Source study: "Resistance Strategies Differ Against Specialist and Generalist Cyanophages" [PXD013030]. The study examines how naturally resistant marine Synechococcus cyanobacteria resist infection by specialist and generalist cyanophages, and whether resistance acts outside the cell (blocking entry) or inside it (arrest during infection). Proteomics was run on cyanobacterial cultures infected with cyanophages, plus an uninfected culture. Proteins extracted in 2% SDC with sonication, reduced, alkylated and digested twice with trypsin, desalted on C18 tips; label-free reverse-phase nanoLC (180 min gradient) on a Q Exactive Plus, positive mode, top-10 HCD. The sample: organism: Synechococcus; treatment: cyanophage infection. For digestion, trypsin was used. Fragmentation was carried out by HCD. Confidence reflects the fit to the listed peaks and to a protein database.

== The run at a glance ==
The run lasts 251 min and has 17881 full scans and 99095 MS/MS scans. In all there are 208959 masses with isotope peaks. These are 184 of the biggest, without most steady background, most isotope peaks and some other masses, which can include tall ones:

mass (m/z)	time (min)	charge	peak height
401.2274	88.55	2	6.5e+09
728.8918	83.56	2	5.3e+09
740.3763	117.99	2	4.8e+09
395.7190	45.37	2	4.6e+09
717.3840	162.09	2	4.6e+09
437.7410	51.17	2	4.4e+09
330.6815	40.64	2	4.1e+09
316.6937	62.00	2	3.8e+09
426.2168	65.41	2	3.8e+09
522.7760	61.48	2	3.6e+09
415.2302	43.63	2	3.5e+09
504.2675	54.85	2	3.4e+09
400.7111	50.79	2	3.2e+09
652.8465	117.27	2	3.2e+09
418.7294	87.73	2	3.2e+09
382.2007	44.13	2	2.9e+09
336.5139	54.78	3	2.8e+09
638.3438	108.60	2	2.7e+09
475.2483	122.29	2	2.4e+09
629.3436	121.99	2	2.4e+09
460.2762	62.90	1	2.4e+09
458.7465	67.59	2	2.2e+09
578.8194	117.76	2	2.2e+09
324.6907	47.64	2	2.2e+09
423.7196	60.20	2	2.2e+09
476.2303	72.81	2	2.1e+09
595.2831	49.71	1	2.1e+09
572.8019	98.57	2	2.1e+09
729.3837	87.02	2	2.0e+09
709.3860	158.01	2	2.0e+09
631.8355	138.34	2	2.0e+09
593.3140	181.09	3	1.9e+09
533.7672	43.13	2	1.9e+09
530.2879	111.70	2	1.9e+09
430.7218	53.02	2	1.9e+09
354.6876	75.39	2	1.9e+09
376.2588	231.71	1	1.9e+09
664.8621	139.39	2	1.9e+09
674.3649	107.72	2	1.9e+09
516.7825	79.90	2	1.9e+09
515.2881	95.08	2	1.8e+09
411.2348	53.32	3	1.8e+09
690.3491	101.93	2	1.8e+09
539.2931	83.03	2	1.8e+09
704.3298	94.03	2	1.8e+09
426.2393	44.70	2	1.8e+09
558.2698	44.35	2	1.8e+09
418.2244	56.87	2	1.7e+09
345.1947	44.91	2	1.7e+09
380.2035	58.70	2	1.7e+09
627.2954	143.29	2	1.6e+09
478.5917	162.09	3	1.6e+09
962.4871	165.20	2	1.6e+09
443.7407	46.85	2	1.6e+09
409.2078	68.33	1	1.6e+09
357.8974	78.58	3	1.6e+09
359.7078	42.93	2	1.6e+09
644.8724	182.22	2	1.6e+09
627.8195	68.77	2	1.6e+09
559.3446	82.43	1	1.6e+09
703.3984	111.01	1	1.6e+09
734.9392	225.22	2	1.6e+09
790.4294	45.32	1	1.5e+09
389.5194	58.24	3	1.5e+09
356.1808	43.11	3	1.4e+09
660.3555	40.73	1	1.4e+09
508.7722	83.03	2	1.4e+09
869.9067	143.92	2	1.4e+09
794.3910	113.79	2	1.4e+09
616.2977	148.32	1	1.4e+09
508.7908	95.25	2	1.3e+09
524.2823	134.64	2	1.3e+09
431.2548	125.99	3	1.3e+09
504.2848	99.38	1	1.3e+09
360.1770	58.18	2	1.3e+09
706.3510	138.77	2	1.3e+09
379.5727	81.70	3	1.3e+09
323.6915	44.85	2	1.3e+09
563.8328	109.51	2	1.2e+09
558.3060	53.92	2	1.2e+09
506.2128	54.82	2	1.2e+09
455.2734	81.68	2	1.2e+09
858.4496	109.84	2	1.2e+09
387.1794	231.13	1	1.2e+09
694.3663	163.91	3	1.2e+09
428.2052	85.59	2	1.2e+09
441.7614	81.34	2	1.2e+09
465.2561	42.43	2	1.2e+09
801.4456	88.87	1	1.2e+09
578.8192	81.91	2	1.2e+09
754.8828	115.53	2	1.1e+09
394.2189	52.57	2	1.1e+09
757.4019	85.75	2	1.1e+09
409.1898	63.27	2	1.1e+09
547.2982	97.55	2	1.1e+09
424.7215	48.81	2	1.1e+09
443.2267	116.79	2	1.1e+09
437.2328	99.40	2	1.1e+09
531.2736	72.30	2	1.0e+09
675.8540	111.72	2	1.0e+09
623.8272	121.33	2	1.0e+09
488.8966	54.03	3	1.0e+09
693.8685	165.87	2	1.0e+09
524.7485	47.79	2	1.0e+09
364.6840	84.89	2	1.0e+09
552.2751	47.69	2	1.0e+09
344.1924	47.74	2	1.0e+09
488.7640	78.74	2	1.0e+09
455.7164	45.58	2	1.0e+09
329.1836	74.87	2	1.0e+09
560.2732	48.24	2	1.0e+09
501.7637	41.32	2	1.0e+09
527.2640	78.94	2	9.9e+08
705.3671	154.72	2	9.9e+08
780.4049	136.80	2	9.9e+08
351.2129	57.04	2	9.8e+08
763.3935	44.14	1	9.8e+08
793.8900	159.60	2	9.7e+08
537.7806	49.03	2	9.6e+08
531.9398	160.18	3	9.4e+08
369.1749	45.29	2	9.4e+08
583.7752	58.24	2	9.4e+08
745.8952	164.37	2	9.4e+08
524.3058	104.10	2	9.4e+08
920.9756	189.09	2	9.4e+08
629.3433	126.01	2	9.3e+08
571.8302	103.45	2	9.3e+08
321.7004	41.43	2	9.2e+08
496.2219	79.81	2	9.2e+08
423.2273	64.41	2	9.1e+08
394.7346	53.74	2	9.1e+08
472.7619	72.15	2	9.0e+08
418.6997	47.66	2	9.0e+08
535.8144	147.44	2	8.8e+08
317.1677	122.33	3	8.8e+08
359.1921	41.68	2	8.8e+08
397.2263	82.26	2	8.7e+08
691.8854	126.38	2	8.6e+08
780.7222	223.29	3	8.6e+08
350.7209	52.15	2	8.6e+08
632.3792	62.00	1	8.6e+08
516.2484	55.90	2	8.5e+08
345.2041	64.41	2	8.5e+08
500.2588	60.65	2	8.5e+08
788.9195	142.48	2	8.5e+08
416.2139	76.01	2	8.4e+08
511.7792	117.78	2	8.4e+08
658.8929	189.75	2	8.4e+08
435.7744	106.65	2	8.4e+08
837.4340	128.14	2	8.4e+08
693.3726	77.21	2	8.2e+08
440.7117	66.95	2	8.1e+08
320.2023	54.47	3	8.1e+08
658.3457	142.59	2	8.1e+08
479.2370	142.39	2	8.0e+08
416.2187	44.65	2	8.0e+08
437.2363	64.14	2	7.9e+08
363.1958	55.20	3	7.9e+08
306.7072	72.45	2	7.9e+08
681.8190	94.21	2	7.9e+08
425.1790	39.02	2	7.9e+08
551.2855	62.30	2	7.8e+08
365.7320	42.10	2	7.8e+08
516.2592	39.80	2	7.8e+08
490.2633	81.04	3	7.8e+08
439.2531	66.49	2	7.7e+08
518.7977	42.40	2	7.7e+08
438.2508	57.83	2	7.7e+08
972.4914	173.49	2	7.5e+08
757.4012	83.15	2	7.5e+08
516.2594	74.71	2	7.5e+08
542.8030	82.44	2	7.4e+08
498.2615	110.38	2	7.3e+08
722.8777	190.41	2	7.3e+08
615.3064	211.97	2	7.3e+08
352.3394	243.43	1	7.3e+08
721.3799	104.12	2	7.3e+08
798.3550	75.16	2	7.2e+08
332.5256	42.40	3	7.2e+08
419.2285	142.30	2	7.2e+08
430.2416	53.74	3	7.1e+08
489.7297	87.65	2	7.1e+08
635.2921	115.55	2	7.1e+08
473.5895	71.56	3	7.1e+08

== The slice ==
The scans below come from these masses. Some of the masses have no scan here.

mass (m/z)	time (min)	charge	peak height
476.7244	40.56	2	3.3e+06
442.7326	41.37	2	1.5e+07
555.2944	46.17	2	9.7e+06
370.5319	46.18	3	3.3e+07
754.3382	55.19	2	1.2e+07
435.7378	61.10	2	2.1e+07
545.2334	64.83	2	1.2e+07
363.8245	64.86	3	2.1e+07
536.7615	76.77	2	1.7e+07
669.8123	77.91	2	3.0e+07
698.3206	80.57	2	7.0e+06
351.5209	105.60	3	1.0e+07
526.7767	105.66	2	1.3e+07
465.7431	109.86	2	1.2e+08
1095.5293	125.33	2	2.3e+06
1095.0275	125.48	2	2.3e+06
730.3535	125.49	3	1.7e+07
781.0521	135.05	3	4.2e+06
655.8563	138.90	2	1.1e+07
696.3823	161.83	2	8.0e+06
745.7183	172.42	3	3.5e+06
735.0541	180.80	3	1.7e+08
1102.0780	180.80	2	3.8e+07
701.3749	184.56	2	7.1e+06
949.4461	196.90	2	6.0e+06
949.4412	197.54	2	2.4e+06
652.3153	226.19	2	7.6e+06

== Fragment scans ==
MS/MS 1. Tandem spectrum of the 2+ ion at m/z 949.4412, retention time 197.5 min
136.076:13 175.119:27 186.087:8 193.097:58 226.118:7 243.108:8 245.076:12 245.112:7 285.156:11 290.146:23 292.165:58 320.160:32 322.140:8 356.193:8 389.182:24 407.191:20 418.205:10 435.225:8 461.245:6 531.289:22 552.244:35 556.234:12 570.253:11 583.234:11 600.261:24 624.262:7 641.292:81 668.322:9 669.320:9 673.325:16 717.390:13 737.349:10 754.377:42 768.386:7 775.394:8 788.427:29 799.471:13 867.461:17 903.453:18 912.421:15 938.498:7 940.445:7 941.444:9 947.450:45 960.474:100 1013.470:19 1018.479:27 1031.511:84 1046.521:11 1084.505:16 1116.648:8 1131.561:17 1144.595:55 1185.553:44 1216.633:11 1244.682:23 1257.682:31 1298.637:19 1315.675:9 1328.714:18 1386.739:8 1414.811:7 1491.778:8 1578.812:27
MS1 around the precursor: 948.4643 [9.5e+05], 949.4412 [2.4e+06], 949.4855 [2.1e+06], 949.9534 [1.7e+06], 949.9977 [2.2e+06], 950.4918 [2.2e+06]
Peak identities: 245.112 (y2 +PE) | 556.234 (y5 +SSH) | 669.320 (y6 +L) | 912.421 (y8 +GW) | 1013.470 (y9 +T) | 1084.505 (y10 +A) | 1185.553 (y11 +T) | 1298.637 (y12 +I) | 245.076 (b2 +DE) | 600.261 (b6) | 583.234 (b6-NH3) | 940.445 (p-H2O^2)
Plausible peptides:
  DELGNAITATGWLSSHPE (90%)

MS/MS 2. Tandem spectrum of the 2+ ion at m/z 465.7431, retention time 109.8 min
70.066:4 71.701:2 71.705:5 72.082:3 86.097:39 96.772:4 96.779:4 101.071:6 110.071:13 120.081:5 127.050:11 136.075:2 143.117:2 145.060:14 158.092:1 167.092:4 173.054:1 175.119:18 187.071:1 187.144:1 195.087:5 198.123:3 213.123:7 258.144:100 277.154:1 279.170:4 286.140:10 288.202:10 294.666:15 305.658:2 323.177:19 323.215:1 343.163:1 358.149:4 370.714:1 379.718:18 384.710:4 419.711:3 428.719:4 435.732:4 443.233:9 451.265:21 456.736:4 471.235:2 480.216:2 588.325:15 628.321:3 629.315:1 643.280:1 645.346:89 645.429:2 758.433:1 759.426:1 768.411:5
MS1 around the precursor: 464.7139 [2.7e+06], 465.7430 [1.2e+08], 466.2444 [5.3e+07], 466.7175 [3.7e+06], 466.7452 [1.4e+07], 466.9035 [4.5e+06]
Peak identities: 175.119 (y1 +R) | 288.202 (y2 +L) | 451.265 (y3 +Y) | 588.325 (y4 +H) | 294.666 (y4^2) | 645.346 (y5 +G) | 323.177 (y5^2) | 758.433 (y6 +L) | 379.718 (y6^2) | 173.054 (b1 +(cam)-D) | 286.140 (b2 +L) | 343.163 (b3 +G) | 480.216 (b4 +H) | 643.280 (b5 +Y) | 158.092 (y1-NH3) | 628.321 (y5-NH3) | 145.060 (a1) | 258.144 (a2) | 456.736 (p-H2O^2) | 167.092 (internal GH-CO) | 195.087 (internal GH) | 277.154 (internal YL) | 358.149 (internal GHY) | 471.235 (internal LGHY) | 86.097 (imm. L/I) | 110.071 (imm. H) | 136.075 (imm. Y)
Plausible peptides:
  (cam)-DLGHYLR (75%)
  D(cam)LGHYLR (15%)
Too few site-determining ions to place the modification firmly.

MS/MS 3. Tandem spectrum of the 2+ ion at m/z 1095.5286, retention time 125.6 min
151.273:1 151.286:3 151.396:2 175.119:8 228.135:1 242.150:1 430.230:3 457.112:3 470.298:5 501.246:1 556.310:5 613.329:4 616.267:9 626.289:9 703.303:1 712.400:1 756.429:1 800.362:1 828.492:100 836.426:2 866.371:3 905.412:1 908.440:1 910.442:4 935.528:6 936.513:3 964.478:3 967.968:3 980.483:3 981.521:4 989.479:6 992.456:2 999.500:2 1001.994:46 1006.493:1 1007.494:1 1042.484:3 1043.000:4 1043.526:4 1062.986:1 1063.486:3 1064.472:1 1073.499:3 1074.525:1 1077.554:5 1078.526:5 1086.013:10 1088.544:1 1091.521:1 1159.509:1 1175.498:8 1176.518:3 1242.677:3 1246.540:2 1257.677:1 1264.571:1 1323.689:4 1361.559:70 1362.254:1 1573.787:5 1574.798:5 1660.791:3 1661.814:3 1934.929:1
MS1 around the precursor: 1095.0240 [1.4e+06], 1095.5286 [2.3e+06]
Peak identities: 175.119 (y1 +R) | 828.492 (y8) | 1323.689 (y13) | 1573.787 (y15 +SY) | 1001.994 (y19^2) | 501.246 (b5) | 616.267 (b6 +D) | 703.303 (b7 +S) | 866.371 (b8 +Y) | 1246.540 (b12) | 1361.559 (b13 +D) | 1086.013 (p-H2O^2) | 1574.798 (y15+i)
Plausible peptides:
  ADTGRDSYPGPEDPGVISVTR at M+1 (90%)

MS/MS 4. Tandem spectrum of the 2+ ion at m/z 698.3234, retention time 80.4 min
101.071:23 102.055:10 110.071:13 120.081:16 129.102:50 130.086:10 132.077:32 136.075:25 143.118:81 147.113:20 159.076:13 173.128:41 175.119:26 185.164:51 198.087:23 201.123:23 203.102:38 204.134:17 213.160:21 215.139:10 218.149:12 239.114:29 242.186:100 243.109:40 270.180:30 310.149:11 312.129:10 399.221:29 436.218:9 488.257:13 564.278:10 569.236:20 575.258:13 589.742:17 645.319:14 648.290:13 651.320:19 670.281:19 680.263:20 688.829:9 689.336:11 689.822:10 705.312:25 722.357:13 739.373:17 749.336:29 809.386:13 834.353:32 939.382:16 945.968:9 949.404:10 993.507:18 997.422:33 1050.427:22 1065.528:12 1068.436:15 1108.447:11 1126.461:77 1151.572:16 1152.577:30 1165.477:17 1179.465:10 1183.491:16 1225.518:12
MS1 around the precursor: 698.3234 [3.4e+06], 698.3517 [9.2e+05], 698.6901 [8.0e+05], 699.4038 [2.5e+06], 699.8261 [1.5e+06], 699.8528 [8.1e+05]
Peak identities: 175.119 (y1 +R) | 648.290 (y6) | 705.312 (y7 +G) | 834.353 (y8 +E) | 997.422 (y9 +Y) | 1126.461 (y10 +E) | 1225.518 (y11 +V) | 270.180 (b2 +(cam)-LV) | 399.221 (b3 +E) | 1108.447 (y10-H2O) | 143.118 (a1) | 242.186 (a2) | 102.055 (imm. E) | 136.075 (imm. Y)
Plausible peptides:
  (cam)-LVEYEGGGEETR (75%)

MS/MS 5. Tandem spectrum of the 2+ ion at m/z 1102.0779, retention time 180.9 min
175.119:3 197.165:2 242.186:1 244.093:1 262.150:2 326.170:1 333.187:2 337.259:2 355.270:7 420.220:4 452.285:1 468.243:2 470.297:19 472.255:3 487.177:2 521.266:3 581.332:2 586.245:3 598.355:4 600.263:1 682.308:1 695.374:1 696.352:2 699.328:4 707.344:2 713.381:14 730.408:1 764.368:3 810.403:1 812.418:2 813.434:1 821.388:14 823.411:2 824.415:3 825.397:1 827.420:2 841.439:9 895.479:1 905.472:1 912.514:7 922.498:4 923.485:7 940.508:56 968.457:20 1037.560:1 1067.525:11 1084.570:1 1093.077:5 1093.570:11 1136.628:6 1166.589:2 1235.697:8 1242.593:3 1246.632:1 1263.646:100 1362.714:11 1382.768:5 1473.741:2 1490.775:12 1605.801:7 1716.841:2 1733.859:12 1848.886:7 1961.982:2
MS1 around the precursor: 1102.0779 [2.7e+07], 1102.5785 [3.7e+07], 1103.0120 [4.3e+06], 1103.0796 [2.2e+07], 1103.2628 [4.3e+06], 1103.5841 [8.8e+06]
Peak identities: 175.119 (y1 +R) | 262.150 (y2 +S) | 333.187 (y3 +A) | 420.220 (y4 +S) | 521.266 (y5 +T) | 707.344 (y6 +W) | 764.368 (y7 +G) | 821.388 (y8 +G) | 968.457 (y9 +F) | 1067.525 (y10 +V) | 1166.589 (y11 +V) | 1263.646 (y12 +P) | 1362.714 (y13 +V) | 1490.775 (y14 +Q) | 1605.801 (y15 +D) | 1733.859 (y16 +Q) | 1848.886 (y17 +D) | 1961.982 (y18 +I) | 242.186 (b2 +KL) | 355.270 (b3 +I) | 470.297 (b4 +D) | 598.355 (b5 +Q) | 713.381 (b6 +D) | 841.439 (b7 +Q) | 940.508 (b8 +V) | 1037.560 (b9 +P) | 1136.628 (b10 +V) | 1235.697 (b11 +V) | 1382.768 (b12 +F) | 1473.741 (y14-NH3) | 1716.841 (y16-NH3) | 337.259 (b3-H2O) | 452.285 (b4-H2O) | 581.332 (b5-NH3) | 695.374 (b6-H2O) | 696.352 (b6-NH3) | 824.415 (b7-NH3) | 922.498 (b8-H2O) | 923.485 (b8-NH3) | 912.514 (a8) | 1093.077 (p-H2O^2) | 1093.570 (p-NH3^2) | 244.093 (internal DQ) | 487.177 (internal DQDQ)
Plausible peptides:
  KLIDQDQVPVVFGGWTSASR (99%)

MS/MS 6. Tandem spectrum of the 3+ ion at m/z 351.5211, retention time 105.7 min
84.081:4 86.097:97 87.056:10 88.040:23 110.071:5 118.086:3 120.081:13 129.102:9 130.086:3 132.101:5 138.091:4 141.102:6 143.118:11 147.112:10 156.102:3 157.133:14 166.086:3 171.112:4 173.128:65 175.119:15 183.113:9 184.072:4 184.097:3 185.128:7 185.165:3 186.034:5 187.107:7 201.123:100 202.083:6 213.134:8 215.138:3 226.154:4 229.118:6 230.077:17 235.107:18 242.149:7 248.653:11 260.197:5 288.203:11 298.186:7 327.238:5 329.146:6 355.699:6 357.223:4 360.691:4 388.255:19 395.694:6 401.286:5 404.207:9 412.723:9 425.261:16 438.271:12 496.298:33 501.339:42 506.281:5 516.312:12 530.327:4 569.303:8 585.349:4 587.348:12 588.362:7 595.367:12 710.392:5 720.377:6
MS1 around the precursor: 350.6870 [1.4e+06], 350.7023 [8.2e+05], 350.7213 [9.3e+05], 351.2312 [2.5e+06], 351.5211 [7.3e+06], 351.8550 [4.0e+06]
Peak identities: 175.119 (y1 +R) | 288.203 (y2 +L) | 425.261 (y3 +H) | 213.134 (y3^2) | 496.298 (y4 +A) | 248.653 (y4^2) | 595.367 (y5 +V) | 298.186 (y5^2) | 710.392 (y6 +D) | 355.699 (y6^2) | 412.723 (y7^2 +N) | 229.118 (b2 +DL) | 404.207 (y7-NH3^2) | 88.040 (a1) | 201.123 (a2) | 143.118 (internal VA-CO) | 171.112 (internal VA) | 202.083 (internal ND-CO) | 230.077 (internal ND) | 329.146 (internal NDV) | 86.097 (imm. L/I) | 87.056 (imm. N) | 110.071 (imm. H)
Plausible peptides:
  DLNDVAHLR (99%)

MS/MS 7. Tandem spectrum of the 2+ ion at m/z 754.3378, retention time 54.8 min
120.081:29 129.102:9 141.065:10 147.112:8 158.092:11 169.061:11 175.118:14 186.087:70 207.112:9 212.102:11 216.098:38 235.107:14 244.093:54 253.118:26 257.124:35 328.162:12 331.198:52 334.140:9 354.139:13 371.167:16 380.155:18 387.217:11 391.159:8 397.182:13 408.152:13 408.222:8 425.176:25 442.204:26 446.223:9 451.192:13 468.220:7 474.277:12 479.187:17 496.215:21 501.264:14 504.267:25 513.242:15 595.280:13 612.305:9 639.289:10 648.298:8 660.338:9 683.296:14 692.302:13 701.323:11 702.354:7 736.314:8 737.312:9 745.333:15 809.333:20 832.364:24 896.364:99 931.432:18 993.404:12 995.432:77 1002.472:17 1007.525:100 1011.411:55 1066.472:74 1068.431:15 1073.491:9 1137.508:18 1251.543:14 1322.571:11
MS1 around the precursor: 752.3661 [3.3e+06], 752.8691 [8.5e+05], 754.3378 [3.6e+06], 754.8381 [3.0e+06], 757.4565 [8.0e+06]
Peak identities: 147.112 (y1 +K) | 331.198 (y3 +PS) | 446.223 (y4 +D) | 809.333 (y7 +SM(ox)E) | 896.364 (y8 +S) | 995.432 (y9 +V) | 1066.472 (y10 +A) | 1137.508 (y11 +A) | 1251.543 (y12 +N) | 186.087 (b2 +AN) | 257.124 (b3 +A) | 371.167 (b4 +N) | 442.204 (b5 +A) | 513.242 (b6 +A) | 612.305 (b7 +V) | 129.102 (y1-H2O) | 832.364 (y8-CH4SO) | 931.432 (y9-CH4SO) | 1002.472 (y10-CH4SO) | 169.061 (b2-NH3) | 354.139 (b4-NH3) | 425.176 (b5-NH3) | 496.215 (b6-NH3) | 595.280 (b7-NH3) | 158.092 (a2) | 745.333 (p-H2O^2) | 328.162 (internal ANAA)
Plausible peptides:
  ANANAAVSSM(ox)EDPSK (99%)

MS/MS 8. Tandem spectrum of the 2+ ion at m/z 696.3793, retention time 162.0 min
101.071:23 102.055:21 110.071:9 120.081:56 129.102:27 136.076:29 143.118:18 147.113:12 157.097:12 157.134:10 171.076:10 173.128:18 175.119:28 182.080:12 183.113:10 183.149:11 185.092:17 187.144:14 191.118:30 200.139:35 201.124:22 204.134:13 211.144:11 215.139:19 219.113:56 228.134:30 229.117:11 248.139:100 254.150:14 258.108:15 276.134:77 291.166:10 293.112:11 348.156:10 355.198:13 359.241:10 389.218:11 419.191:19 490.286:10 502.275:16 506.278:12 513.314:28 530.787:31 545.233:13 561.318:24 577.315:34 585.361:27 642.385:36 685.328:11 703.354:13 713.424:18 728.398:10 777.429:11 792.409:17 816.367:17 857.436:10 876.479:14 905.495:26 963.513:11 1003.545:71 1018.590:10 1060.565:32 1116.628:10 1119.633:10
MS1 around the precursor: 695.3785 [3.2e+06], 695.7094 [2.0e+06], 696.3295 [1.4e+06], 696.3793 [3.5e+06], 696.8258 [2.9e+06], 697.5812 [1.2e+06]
Peak identities: 147.113 (y1 +K) | 642.385 (y5) | 713.424 (y6 +A) | 876.479 (y7 +Y) | 963.513 (y8 +S) | 1060.565 (y9 +P) | 530.787 (y9^2) | 219.113 (b2 +AF) | 129.102 (y1-H2O) | 191.118 (a2) | 348.156 (internal PSY) | 419.191 (internal PSYA) | 120.081 (imm. F) | 136.076 (imm. Y)
Plausible peptides:
  AFLPSYAPIVE(cam)K (60%)
  (cam)-AFLPSYAPIVEK (10%)
Too few site-determining ions to place the modification firmly.

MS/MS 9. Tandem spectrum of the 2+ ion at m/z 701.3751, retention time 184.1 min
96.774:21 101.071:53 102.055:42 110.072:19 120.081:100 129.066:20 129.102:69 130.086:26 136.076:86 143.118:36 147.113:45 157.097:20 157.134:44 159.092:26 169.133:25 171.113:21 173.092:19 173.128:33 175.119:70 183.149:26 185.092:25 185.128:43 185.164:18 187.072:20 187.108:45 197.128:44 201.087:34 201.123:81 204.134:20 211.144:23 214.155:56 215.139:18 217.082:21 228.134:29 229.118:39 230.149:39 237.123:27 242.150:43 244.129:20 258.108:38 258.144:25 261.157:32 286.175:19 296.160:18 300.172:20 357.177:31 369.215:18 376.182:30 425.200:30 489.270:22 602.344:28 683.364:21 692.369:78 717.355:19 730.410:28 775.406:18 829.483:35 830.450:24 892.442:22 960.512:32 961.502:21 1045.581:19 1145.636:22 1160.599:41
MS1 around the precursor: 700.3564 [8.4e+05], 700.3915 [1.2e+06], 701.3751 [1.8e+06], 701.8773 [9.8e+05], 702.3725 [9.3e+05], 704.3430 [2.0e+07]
Peak identities: 147.113 (y1 +K) | 204.134 (y2 +G) | 261.157 (y3 +G) | 376.182 (y4 +D) | 489.270 (y5 +I) | 602.344 (y6 +L) | 730.410 (y7 +Q) | 829.483 (y8 +V) | 960.512 (y9 +M) | 1160.599 (y11 +AE) | 242.150 (b2 +QL) | 129.102 (y1-H2O) | 130.086 (y1-NH3) | 187.108 (y2-NH3) | 244.129 (y3-NH3) | 296.160 (b3-NH3) | 425.200 (b4-NH3) | 101.071 (a1) | 214.155 (a2) | 692.369 (p-H2O^2) | 102.055 (imm. E)
Plausible peptides:
  QLAEMVQLIDGGK (99%)

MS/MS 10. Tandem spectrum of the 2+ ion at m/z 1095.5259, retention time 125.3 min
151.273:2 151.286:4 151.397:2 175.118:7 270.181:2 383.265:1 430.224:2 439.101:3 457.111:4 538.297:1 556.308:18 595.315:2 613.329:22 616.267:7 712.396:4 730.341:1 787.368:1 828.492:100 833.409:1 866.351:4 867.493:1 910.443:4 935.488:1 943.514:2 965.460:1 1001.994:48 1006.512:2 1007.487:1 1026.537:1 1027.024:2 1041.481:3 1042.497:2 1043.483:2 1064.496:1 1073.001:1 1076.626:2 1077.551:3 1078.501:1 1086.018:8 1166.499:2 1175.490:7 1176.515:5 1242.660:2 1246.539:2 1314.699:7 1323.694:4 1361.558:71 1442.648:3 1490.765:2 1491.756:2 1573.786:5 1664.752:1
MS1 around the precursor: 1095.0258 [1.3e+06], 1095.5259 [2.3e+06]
Peak identities: 175.118 (y1 +R) | 828.492 (y8) | 943.514 (y9 +D) | 1323.694 (y13) | 1573.786 (y15 +SY) | 1001.994 (y19^2) | 616.267 (b6) | 1246.539 (b12) | 1361.558 (b13 +D) | 1086.018 (p-H2O^2) | 270.181 (internal GVI)
Plausible peptides:
  ADTGRDSYPGPEDPGVISVTR at M+1 (90%)

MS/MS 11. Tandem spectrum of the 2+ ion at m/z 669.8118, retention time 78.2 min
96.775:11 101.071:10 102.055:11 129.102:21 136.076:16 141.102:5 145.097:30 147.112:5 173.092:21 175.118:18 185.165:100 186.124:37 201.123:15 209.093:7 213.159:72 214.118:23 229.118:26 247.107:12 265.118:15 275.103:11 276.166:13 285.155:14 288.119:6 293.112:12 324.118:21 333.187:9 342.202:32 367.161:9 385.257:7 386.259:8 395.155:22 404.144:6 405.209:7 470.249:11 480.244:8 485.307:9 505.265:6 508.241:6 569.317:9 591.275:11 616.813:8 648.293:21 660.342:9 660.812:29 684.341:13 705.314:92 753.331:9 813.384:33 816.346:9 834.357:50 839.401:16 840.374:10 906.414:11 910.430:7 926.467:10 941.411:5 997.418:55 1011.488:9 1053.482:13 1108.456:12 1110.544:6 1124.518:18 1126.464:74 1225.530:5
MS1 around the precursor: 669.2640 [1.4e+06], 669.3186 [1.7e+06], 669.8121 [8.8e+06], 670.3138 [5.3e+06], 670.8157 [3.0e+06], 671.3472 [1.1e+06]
Peak identities: 175.118 (y1 +R) | 276.166 (y2 +T) | 405.209 (y3 +E) | 591.275 (y5 +GE) | 648.293 (y6 +G) | 705.314 (y7 +G) | 834.357 (y8 +E) | 997.418 (y9 +Y) | 1126.464 (y10 +E) | 1225.530 (y11 +V) | 213.159 (b2 +LV) | 342.202 (b3 +E) | 505.265 (b4 +Y) | 816.346 (y8-H2O) | 1108.456 (y10-H2O) | 185.165 (a2) | 660.812 (p-H2O^2) | 201.123 (internal VE-CO) | 229.118 (internal VE) | 265.118 (internal EY-CO) | 275.103 (internal EY-H2O) | 293.112 (internal EY) | 102.055 (imm. E) | 136.076 (imm. Y)
Plausible peptides:
  LVEYEGGGEETR (99%)

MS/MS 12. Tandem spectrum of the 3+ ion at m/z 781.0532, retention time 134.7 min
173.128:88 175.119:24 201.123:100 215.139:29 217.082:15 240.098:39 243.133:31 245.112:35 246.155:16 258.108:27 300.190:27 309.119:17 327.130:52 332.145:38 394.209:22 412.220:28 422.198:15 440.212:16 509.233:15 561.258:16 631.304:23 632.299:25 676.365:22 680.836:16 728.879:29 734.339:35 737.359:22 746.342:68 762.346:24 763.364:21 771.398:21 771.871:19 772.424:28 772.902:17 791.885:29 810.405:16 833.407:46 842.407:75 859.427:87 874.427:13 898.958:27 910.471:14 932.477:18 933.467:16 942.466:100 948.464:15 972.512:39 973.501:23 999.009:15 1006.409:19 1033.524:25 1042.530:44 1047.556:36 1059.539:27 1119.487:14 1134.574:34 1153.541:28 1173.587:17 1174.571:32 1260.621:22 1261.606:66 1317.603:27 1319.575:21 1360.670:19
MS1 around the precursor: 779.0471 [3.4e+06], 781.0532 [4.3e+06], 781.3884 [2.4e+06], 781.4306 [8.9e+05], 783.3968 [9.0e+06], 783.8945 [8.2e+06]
Peak identities: 1153.541 (y10) | 791.885 (y15^2) | 842.407 (y16^2 +T) | 898.958 (y17^2 +I) | 942.466 (y18^2 +S) | 999.009 (y19^2 +I) | 1042.530 (y20^2 +S) | 258.108 (b2 +EQ) | 933.467 (y8-H2O) | 810.405 (y16-CH4SO^2) | 833.407 (y16-H2O^2) | 910.471 (y18-CH4SO^2) | 1033.524 (y20-H2O^2) | 240.098 (b2-H2O) | 327.130 (b3-H2O) | 440.212 (b4-H2O)
Plausible peptides:
  EQSISITGASTLSDSEVDKM(ox)VK (90%)

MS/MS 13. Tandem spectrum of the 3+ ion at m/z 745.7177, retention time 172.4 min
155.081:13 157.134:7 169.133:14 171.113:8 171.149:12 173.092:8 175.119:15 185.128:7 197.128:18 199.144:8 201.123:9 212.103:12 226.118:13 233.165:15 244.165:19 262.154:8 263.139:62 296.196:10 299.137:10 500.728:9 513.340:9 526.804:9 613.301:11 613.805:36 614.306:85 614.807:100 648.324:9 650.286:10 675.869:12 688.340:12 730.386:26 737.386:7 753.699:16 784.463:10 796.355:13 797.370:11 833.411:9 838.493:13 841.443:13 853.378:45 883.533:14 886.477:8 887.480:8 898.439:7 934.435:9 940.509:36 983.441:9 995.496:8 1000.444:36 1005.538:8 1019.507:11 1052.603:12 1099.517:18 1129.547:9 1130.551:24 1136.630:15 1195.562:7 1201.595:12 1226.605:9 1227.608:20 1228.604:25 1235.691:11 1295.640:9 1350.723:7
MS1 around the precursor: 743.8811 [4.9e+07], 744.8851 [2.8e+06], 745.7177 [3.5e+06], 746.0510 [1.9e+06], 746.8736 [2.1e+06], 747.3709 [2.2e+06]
Peak identities: 175.119 (y1 +R) | 262.154 (y2 +S) | 796.355 (y7) | 853.378 (y8 +G) | 1000.444 (y9 +F) | 500.728 (y9^2) | 1099.517 (y10 +V) | 1295.640 (y12 +PV) | 648.324 (y12^2) | 841.443 (b7) | 940.509 (b8 +V) | 1136.630 (b10 +PV) | 1235.691 (b11 +V) | 169.133 (b3-H2O^2) | 296.196 (internal VPV)
Plausible peptides:
  KLIDQDQVPVVFGGW(diox)TSASR (35%)

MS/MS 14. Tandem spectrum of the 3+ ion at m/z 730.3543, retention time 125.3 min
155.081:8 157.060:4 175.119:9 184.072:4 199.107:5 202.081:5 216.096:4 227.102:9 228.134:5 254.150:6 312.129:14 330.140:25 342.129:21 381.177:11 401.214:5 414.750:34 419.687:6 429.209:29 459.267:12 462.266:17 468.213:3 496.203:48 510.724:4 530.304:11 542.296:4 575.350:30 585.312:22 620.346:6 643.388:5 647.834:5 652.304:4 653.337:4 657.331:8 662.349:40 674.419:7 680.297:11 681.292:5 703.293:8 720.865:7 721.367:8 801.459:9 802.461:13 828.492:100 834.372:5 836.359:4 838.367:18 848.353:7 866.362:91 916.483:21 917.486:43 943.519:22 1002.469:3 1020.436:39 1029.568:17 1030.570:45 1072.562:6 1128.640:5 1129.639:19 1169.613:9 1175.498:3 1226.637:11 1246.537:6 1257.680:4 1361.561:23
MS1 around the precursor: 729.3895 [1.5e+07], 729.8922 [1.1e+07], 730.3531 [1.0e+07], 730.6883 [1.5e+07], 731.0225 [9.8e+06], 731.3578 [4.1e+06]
Peak identities: 175.119 (y1 +R) | 462.266 (y4 +SVT) | 575.350 (y5 +I) | 674.419 (y6 +V) | 828.492 (y8 +PG) | 414.750 (y8^2) | 943.519 (y9 +D) | 1072.562 (y10 +E) | 1169.613 (y11 +P) | 585.312 (y11^2) | 1226.637 (y12 +G) | 662.349 (y13^2 +P) | 703.293 (b7) | 866.362 (b8 +Y) | 1020.436 (b10 +PG) | 510.724 (b10^2) | 1246.537 (b12 +PE) | 1361.561 (b13 +D) | 653.337 (y13-H2O^2) | 848.353 (b8-H2O) | 838.367 (a8) | 155.081 (internal PG) | 199.107 (internal PE-CO) | 227.102 (internal PE) | 254.150 (internal PGV) | 342.129 (internal PED) | 381.177 (internal PGPE) | 496.203 (internal PGPED)
Plausible peptides:
  ADTGRDSYPGPEDPGVISVTR (99%)

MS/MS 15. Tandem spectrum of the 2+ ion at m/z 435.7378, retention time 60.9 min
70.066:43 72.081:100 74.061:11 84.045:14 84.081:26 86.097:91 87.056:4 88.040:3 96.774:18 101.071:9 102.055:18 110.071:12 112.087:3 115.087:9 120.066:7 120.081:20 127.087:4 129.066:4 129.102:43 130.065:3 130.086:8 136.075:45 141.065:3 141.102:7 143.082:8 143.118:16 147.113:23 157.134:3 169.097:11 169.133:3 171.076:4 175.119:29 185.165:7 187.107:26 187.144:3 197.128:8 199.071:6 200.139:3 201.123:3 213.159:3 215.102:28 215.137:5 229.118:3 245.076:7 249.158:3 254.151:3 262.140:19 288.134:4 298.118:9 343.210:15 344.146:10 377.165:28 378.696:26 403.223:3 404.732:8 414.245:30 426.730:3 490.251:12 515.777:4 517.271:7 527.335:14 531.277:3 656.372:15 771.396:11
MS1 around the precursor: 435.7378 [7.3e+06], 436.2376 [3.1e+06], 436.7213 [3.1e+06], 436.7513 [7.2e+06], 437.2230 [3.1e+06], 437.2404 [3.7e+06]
Peak identities: 175.119 (y1 +R) | 343.210 (y3 +PA) | 414.245 (y4 +A) | 527.335 (y5 +I) | 656.372 (y6 +E) | 771.396 (y7 +D) | 215.102 (b2 +VD) | 344.146 (b3 +E) | 187.107 (a2) | 426.730 (p-H2O^2) | 141.102 (internal AP-CO) | 169.097 (internal AP) | 245.076 (internal DE) | 70.066 (imm. P) | 72.081 (imm. V) | 84.045 (imm. E-H2O) | 86.097 (imm. L/I) | 88.040 (imm. D) | 102.055 (imm. E) | 112.087 (imm. R-NH3)
Plausible peptides:
  VDEIAPAR (99%)

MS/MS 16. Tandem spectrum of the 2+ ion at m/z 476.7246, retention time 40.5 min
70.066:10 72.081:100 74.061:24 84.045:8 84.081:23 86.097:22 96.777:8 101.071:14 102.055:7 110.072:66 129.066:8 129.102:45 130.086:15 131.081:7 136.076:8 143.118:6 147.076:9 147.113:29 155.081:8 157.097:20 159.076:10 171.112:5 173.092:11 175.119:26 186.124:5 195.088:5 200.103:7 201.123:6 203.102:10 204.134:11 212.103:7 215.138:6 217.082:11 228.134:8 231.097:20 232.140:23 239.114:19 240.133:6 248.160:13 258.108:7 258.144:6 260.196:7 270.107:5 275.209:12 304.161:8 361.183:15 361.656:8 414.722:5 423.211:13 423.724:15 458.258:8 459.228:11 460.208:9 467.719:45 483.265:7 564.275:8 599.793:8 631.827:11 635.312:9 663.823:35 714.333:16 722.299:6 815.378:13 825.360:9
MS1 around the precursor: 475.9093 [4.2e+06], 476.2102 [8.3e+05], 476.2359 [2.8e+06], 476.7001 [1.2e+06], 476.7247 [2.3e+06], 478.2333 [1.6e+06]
Peak identities: 175.119 (y1 +R) | 483.265 (y4 +PNP) | 714.333 (y6 +AC(cam)) | 815.378 (y7 +T) | 239.114 (b2 +HT) | 467.719 (p-H2O^2) | 70.066 (imm. P) | 74.061 (imm. T) | 110.072 (imm. H)
Plausible peptides:
  HTAC(cam)PNPR (55%)

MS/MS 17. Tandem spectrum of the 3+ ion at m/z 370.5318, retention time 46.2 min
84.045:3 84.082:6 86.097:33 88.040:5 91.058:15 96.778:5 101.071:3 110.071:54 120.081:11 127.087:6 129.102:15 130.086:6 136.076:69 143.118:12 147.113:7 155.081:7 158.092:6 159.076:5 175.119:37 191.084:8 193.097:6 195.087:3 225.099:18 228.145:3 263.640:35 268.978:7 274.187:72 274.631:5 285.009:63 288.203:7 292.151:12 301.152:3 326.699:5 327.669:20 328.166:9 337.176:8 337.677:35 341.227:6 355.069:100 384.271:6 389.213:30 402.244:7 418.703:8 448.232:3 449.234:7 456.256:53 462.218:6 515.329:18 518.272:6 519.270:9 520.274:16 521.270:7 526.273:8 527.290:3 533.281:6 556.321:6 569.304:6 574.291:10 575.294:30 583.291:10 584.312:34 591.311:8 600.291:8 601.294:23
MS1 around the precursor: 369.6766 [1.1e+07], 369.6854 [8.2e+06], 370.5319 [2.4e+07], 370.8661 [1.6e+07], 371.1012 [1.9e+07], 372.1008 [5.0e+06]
Peak identities: 175.119 (y1 +R) | 274.187 (y2 +V) | 389.213 (y3 +D) | 526.273 (y4 +H) | 263.640 (y4^2) | 583.291 (y5 +G) | 292.151 (y5^2) | 327.669 (y6^2 +A) | 228.145 (b2 +RA) | 341.227 (b3 +L) | 456.256 (b4 +D) | 527.290 (b5 +A) | 584.312 (b6 +G) | 418.703 (b8^2 +HD) | 158.092 (y1-NH3) | 556.321 (a6) | 195.087 (internal GH) | 86.097 (imm. L/I) | 88.040 (imm. D) | 110.071 (imm. H)
Plausible peptides:
  RALDAGHDVR (99%)

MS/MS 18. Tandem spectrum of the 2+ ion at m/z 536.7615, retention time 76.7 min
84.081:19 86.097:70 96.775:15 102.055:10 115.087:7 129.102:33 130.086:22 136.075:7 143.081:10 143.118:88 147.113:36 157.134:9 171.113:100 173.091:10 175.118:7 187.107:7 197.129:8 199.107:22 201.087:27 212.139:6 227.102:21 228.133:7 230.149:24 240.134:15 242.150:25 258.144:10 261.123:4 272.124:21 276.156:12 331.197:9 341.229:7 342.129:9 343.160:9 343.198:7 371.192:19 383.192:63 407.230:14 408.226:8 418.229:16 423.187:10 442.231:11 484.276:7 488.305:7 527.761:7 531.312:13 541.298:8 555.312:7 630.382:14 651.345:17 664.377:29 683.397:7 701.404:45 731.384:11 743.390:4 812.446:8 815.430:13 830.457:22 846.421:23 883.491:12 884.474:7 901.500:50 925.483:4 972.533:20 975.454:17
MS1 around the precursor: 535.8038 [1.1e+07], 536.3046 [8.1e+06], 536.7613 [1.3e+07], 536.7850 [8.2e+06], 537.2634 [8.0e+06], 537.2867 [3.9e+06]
Peak identities: 147.113 (y1 +K) | 276.156 (y2 +E) | 488.305 (y4 +LV) | 731.384 (y7 +GAD) | 846.421 (y8 +D) | 975.454 (y9 +E) | 227.102 (b2 +PE) | 342.129 (b3 +D) | 129.102 (y1-H2O) | 130.086 (y1-NH3) | 258.144 (y2-H2O) | 199.107 (a2) | 527.761 (p-H2O^2) | 84.081 (imm. K-NH3) | 86.097 (imm. L/I) | 102.055 (imm. E)
Plausible peptides:
  PEDGADLVEK (99%)

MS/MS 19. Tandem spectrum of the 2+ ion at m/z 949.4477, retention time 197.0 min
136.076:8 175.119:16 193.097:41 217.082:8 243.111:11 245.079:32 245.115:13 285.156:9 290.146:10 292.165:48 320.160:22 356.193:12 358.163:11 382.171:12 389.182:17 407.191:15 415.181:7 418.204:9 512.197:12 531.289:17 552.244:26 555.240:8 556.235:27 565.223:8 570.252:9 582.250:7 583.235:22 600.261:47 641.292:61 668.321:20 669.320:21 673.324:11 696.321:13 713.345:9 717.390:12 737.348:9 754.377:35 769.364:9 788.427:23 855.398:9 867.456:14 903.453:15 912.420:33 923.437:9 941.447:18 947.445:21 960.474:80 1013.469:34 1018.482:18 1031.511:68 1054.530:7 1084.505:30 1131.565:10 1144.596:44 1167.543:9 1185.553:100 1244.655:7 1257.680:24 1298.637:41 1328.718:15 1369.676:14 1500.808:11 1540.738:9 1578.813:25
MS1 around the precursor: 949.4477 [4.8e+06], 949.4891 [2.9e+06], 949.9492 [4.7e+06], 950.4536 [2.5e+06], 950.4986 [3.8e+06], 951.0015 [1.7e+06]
Same precursor as scan 1 and at about the same time. Recurring here: scan 1's y2, y5, y6, y8, y9, y10, y11 and y12.
Peak identities: 245.115 (y2 +PE) | 382.171 (y3 +H) | 556.235 (y5 +SS) | 669.320 (y6 +L) | 855.398 (y7 +W) | 912.420 (y8 +G) | 1013.469 (y9 +T) | 1084.505 (y10 +A) | 1185.553 (y11 +T) | 1298.637 (y12 +I) | 1369.676 (y13 +A) | 1540.738 (y15 +GN) | 245.079 (b2 +DE) | 358.163 (b3 +L) | 415.181 (b4 +G) | 600.261 (b6 +NA) | 713.345 (b7 +I) | 1167.543 (y11-H2O) | 512.197 (b5-NH3) | 582.250 (b6-H2O) | 583.235 (b6-NH3) | 696.321 (b7-NH3) | 217.082 (a2) | 243.111 (internal GNA) | 285.156 (internal LGN) | 356.193 (internal LGNA)
Plausible peptides:
  DELGNAITATGWLSSHPE (99%)

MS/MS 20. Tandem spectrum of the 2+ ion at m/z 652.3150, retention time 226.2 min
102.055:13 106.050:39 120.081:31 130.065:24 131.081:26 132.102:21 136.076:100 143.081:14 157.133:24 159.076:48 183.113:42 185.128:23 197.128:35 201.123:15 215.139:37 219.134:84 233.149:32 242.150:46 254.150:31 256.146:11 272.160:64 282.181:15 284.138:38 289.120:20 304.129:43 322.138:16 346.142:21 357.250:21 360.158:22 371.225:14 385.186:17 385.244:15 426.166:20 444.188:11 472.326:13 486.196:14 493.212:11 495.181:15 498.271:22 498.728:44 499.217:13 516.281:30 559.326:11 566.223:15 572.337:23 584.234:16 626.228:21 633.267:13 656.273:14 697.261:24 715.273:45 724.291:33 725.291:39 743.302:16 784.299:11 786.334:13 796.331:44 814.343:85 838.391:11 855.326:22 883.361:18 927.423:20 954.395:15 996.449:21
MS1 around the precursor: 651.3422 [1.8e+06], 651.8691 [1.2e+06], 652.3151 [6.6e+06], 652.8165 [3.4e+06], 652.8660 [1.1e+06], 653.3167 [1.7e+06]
Peak identities: 106.050 (y1 +S) | 219.134 (y2 +I) | 159.076 (b2 +AS) | 322.138 (b3 +Y) | 584.234 (b5 +FD) | 715.273 (b6 +M) | 814.343 (b7 +V) | 927.423 (b8 +I) | 201.123 (y2-H2O) | 272.160 (y3-H2O) | 304.129 (b3-H2O) | 566.223 (b5-H2O) | 697.261 (b6-H2O) | 796.331 (b7-H2O) | 996.449 (b9-H2O) | 131.081 (a2) | 157.133 (internal AI-CO) | 185.128 (internal AI) | 346.142 (internal DMV) | 371.225 (internal VISA) | 385.244 (internal ISAI) | 426.166 (internal YFD) | 493.212 (internal FDMV) | 120.081 (imm. F) | 136.076 (imm. Y)
Plausible peptides:
  ASYFDMVISAIS (99%)

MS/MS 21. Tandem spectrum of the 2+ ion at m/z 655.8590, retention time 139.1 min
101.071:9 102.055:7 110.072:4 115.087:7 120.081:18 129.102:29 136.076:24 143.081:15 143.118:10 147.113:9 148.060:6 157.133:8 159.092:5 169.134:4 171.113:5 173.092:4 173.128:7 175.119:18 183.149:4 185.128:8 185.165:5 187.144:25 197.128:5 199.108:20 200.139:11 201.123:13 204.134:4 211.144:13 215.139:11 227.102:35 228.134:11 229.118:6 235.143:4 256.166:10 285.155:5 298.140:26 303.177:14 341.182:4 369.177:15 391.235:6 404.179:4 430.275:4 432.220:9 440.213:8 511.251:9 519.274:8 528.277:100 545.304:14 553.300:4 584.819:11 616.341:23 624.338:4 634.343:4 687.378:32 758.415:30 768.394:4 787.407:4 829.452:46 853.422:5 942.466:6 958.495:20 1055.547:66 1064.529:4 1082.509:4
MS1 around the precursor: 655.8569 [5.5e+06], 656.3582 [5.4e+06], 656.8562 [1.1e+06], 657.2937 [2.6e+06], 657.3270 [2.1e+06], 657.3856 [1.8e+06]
Peak identities: 175.119 (y1 +R) | 303.177 (y2 +Q) | 432.220 (y3 +E) | 545.304 (y4 +L) | 616.341 (y5 +A) | 687.378 (y6 +A) | 758.415 (y7 +A) | 829.452 (y8 +A) | 958.495 (y9 +E) | 1055.547 (y10 +P) | 528.277 (y10^2) | 584.819 (y11^2 +L) | 143.081 (b2 +AA) | 256.166 (b3 +L) | 553.300 (b6 +PEA) | 624.338 (b7 +A) | 519.274 (y10-H2O^2) | 115.087 (a2) | 157.133 (internal AL-CO) | 183.149 (internal LP-CO) | 185.128 (internal AL) | 199.108 (internal PE-CO) | 211.144 (internal LP) | 227.102 (internal PE) | 285.155 (internal AAAA) | 298.140 (internal PEA) | 369.177 (internal PEAA) | 440.213 (internal PEAAA) | 511.251 (internal PEAAAA) | 101.071 (imm. Q) | 102.055 (imm. E)
Plausible peptides:
  AALPEAAAALEQR (99%)

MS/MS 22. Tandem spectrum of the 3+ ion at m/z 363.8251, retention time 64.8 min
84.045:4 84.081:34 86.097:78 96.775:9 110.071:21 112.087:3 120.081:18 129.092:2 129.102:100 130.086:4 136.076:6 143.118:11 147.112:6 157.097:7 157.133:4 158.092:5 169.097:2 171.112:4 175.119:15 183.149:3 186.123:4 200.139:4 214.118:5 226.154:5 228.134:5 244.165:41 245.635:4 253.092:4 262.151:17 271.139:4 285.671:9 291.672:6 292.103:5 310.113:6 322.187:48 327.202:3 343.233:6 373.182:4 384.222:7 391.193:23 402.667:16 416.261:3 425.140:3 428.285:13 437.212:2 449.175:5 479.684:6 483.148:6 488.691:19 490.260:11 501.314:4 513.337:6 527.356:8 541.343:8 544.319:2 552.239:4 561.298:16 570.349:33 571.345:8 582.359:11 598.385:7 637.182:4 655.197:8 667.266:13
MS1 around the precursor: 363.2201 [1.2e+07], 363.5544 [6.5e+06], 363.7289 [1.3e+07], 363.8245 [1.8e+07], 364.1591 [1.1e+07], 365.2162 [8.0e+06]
Peak identities: 175.119 (y1 +R) | 322.187 (y2 +F) | 437.212 (y3 +D) | 552.239 (y4 +D) | 667.266 (y5 +D) | 402.667 (y6^2 +H) | 488.691 (y8^2 +GD) | 171.112 (b2 +LG) | 158.092 (y1-NH3) | 479.684 (y8-H2O^2) | 449.175 (b8-H2O^2) | 143.118 (a2) | 310.113 (internal GDH) | 425.140 (internal GDHD) | 483.148 (internal DHDD) | 86.097 (imm. L/I) | 110.071 (imm. H) | 112.087 (imm. R-NH3) | 120.081 (imm. F)
Plausible peptides:
  LGDHDDDFR (99%)

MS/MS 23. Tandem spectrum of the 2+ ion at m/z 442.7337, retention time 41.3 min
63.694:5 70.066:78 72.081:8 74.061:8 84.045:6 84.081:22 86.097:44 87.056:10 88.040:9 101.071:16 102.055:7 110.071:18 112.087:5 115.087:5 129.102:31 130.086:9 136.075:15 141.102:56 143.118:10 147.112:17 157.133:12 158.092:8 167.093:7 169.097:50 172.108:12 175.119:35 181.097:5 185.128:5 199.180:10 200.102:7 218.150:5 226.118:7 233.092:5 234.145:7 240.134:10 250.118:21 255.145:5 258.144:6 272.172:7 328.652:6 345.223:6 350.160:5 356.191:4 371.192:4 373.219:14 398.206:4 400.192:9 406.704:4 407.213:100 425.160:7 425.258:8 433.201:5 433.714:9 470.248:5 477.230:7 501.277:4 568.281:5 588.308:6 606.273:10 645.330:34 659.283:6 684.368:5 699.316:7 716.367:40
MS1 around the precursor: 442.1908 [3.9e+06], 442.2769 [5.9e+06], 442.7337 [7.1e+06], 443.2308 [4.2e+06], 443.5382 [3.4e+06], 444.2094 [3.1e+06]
Peak identities: 175.119 (y1 +R) | 373.219 (y3 +PT) | 501.277 (y4 +Q) | 588.308 (y5 +S) | 645.330 (y6 +G) | 716.367 (y7 +A) | 407.213 (y8^2 +P) | 169.097 (b2 +AP) | 240.134 (b3 +A) | 158.092 (y1-NH3) | 356.191 (y3-NH3) | 398.206 (y8-H2O^2) | 141.102 (a2) | 226.118 (internal QP) | 70.066 (imm. P) | 74.061 (imm. T) | 84.045 (imm. Q-NH3) | 101.071 (imm. Q) | 112.087 (imm. R-NH3)
Plausible peptides:
  APAGSQPTR (99%)

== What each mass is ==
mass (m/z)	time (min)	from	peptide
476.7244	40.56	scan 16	HTAC(cam)PNPR (uncertain)
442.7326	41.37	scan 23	APAGSQPTR
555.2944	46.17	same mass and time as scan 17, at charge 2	RALDAGHDVR
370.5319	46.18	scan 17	RALDAGHDVR
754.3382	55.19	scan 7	ANANAAVSSM(ox)EDPSK
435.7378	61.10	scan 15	VDEIAPAR
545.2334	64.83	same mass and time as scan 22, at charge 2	LGDHDDDFR
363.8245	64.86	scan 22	LGDHDDDFR
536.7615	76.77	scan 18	PEDGADLVEK
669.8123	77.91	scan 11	LVEYEGGGEETR
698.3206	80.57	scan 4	(cam)-LVEYEGGGEETR (uncertain)
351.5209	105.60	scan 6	DLNDVAHLR
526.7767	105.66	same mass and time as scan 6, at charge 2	DLNDVAHLR
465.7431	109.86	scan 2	(cam)-DLGHYLR (site uncertain)
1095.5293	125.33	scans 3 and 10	ADTGRDSYPGPEDPGVISVTR at M+1
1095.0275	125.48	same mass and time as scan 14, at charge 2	ADTGRDSYPGPEDPGVISVTR
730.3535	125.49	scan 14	ADTGRDSYPGPEDPGVISVTR
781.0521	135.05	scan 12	EQSISITGASTLSDSEVDKM(ox)VK
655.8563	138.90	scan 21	AALPEAAAALEQR
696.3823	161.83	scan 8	AFLPSYAPIVE(cam)K (uncertain)
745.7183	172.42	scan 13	KLIDQDQVPVVFGGW(diox)TSASR (only a guess)
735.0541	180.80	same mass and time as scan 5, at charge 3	KLIDQDQVPVVFGGWTSASR
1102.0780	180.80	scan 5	KLIDQDQVPVVFGGWTSASR
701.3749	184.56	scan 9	QLAEMVQLIDGGK
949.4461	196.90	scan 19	DELGNAITATGWLSSHPE
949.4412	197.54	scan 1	DELGNAITATGWLSSHPE
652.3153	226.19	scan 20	ASYFDMVISAIS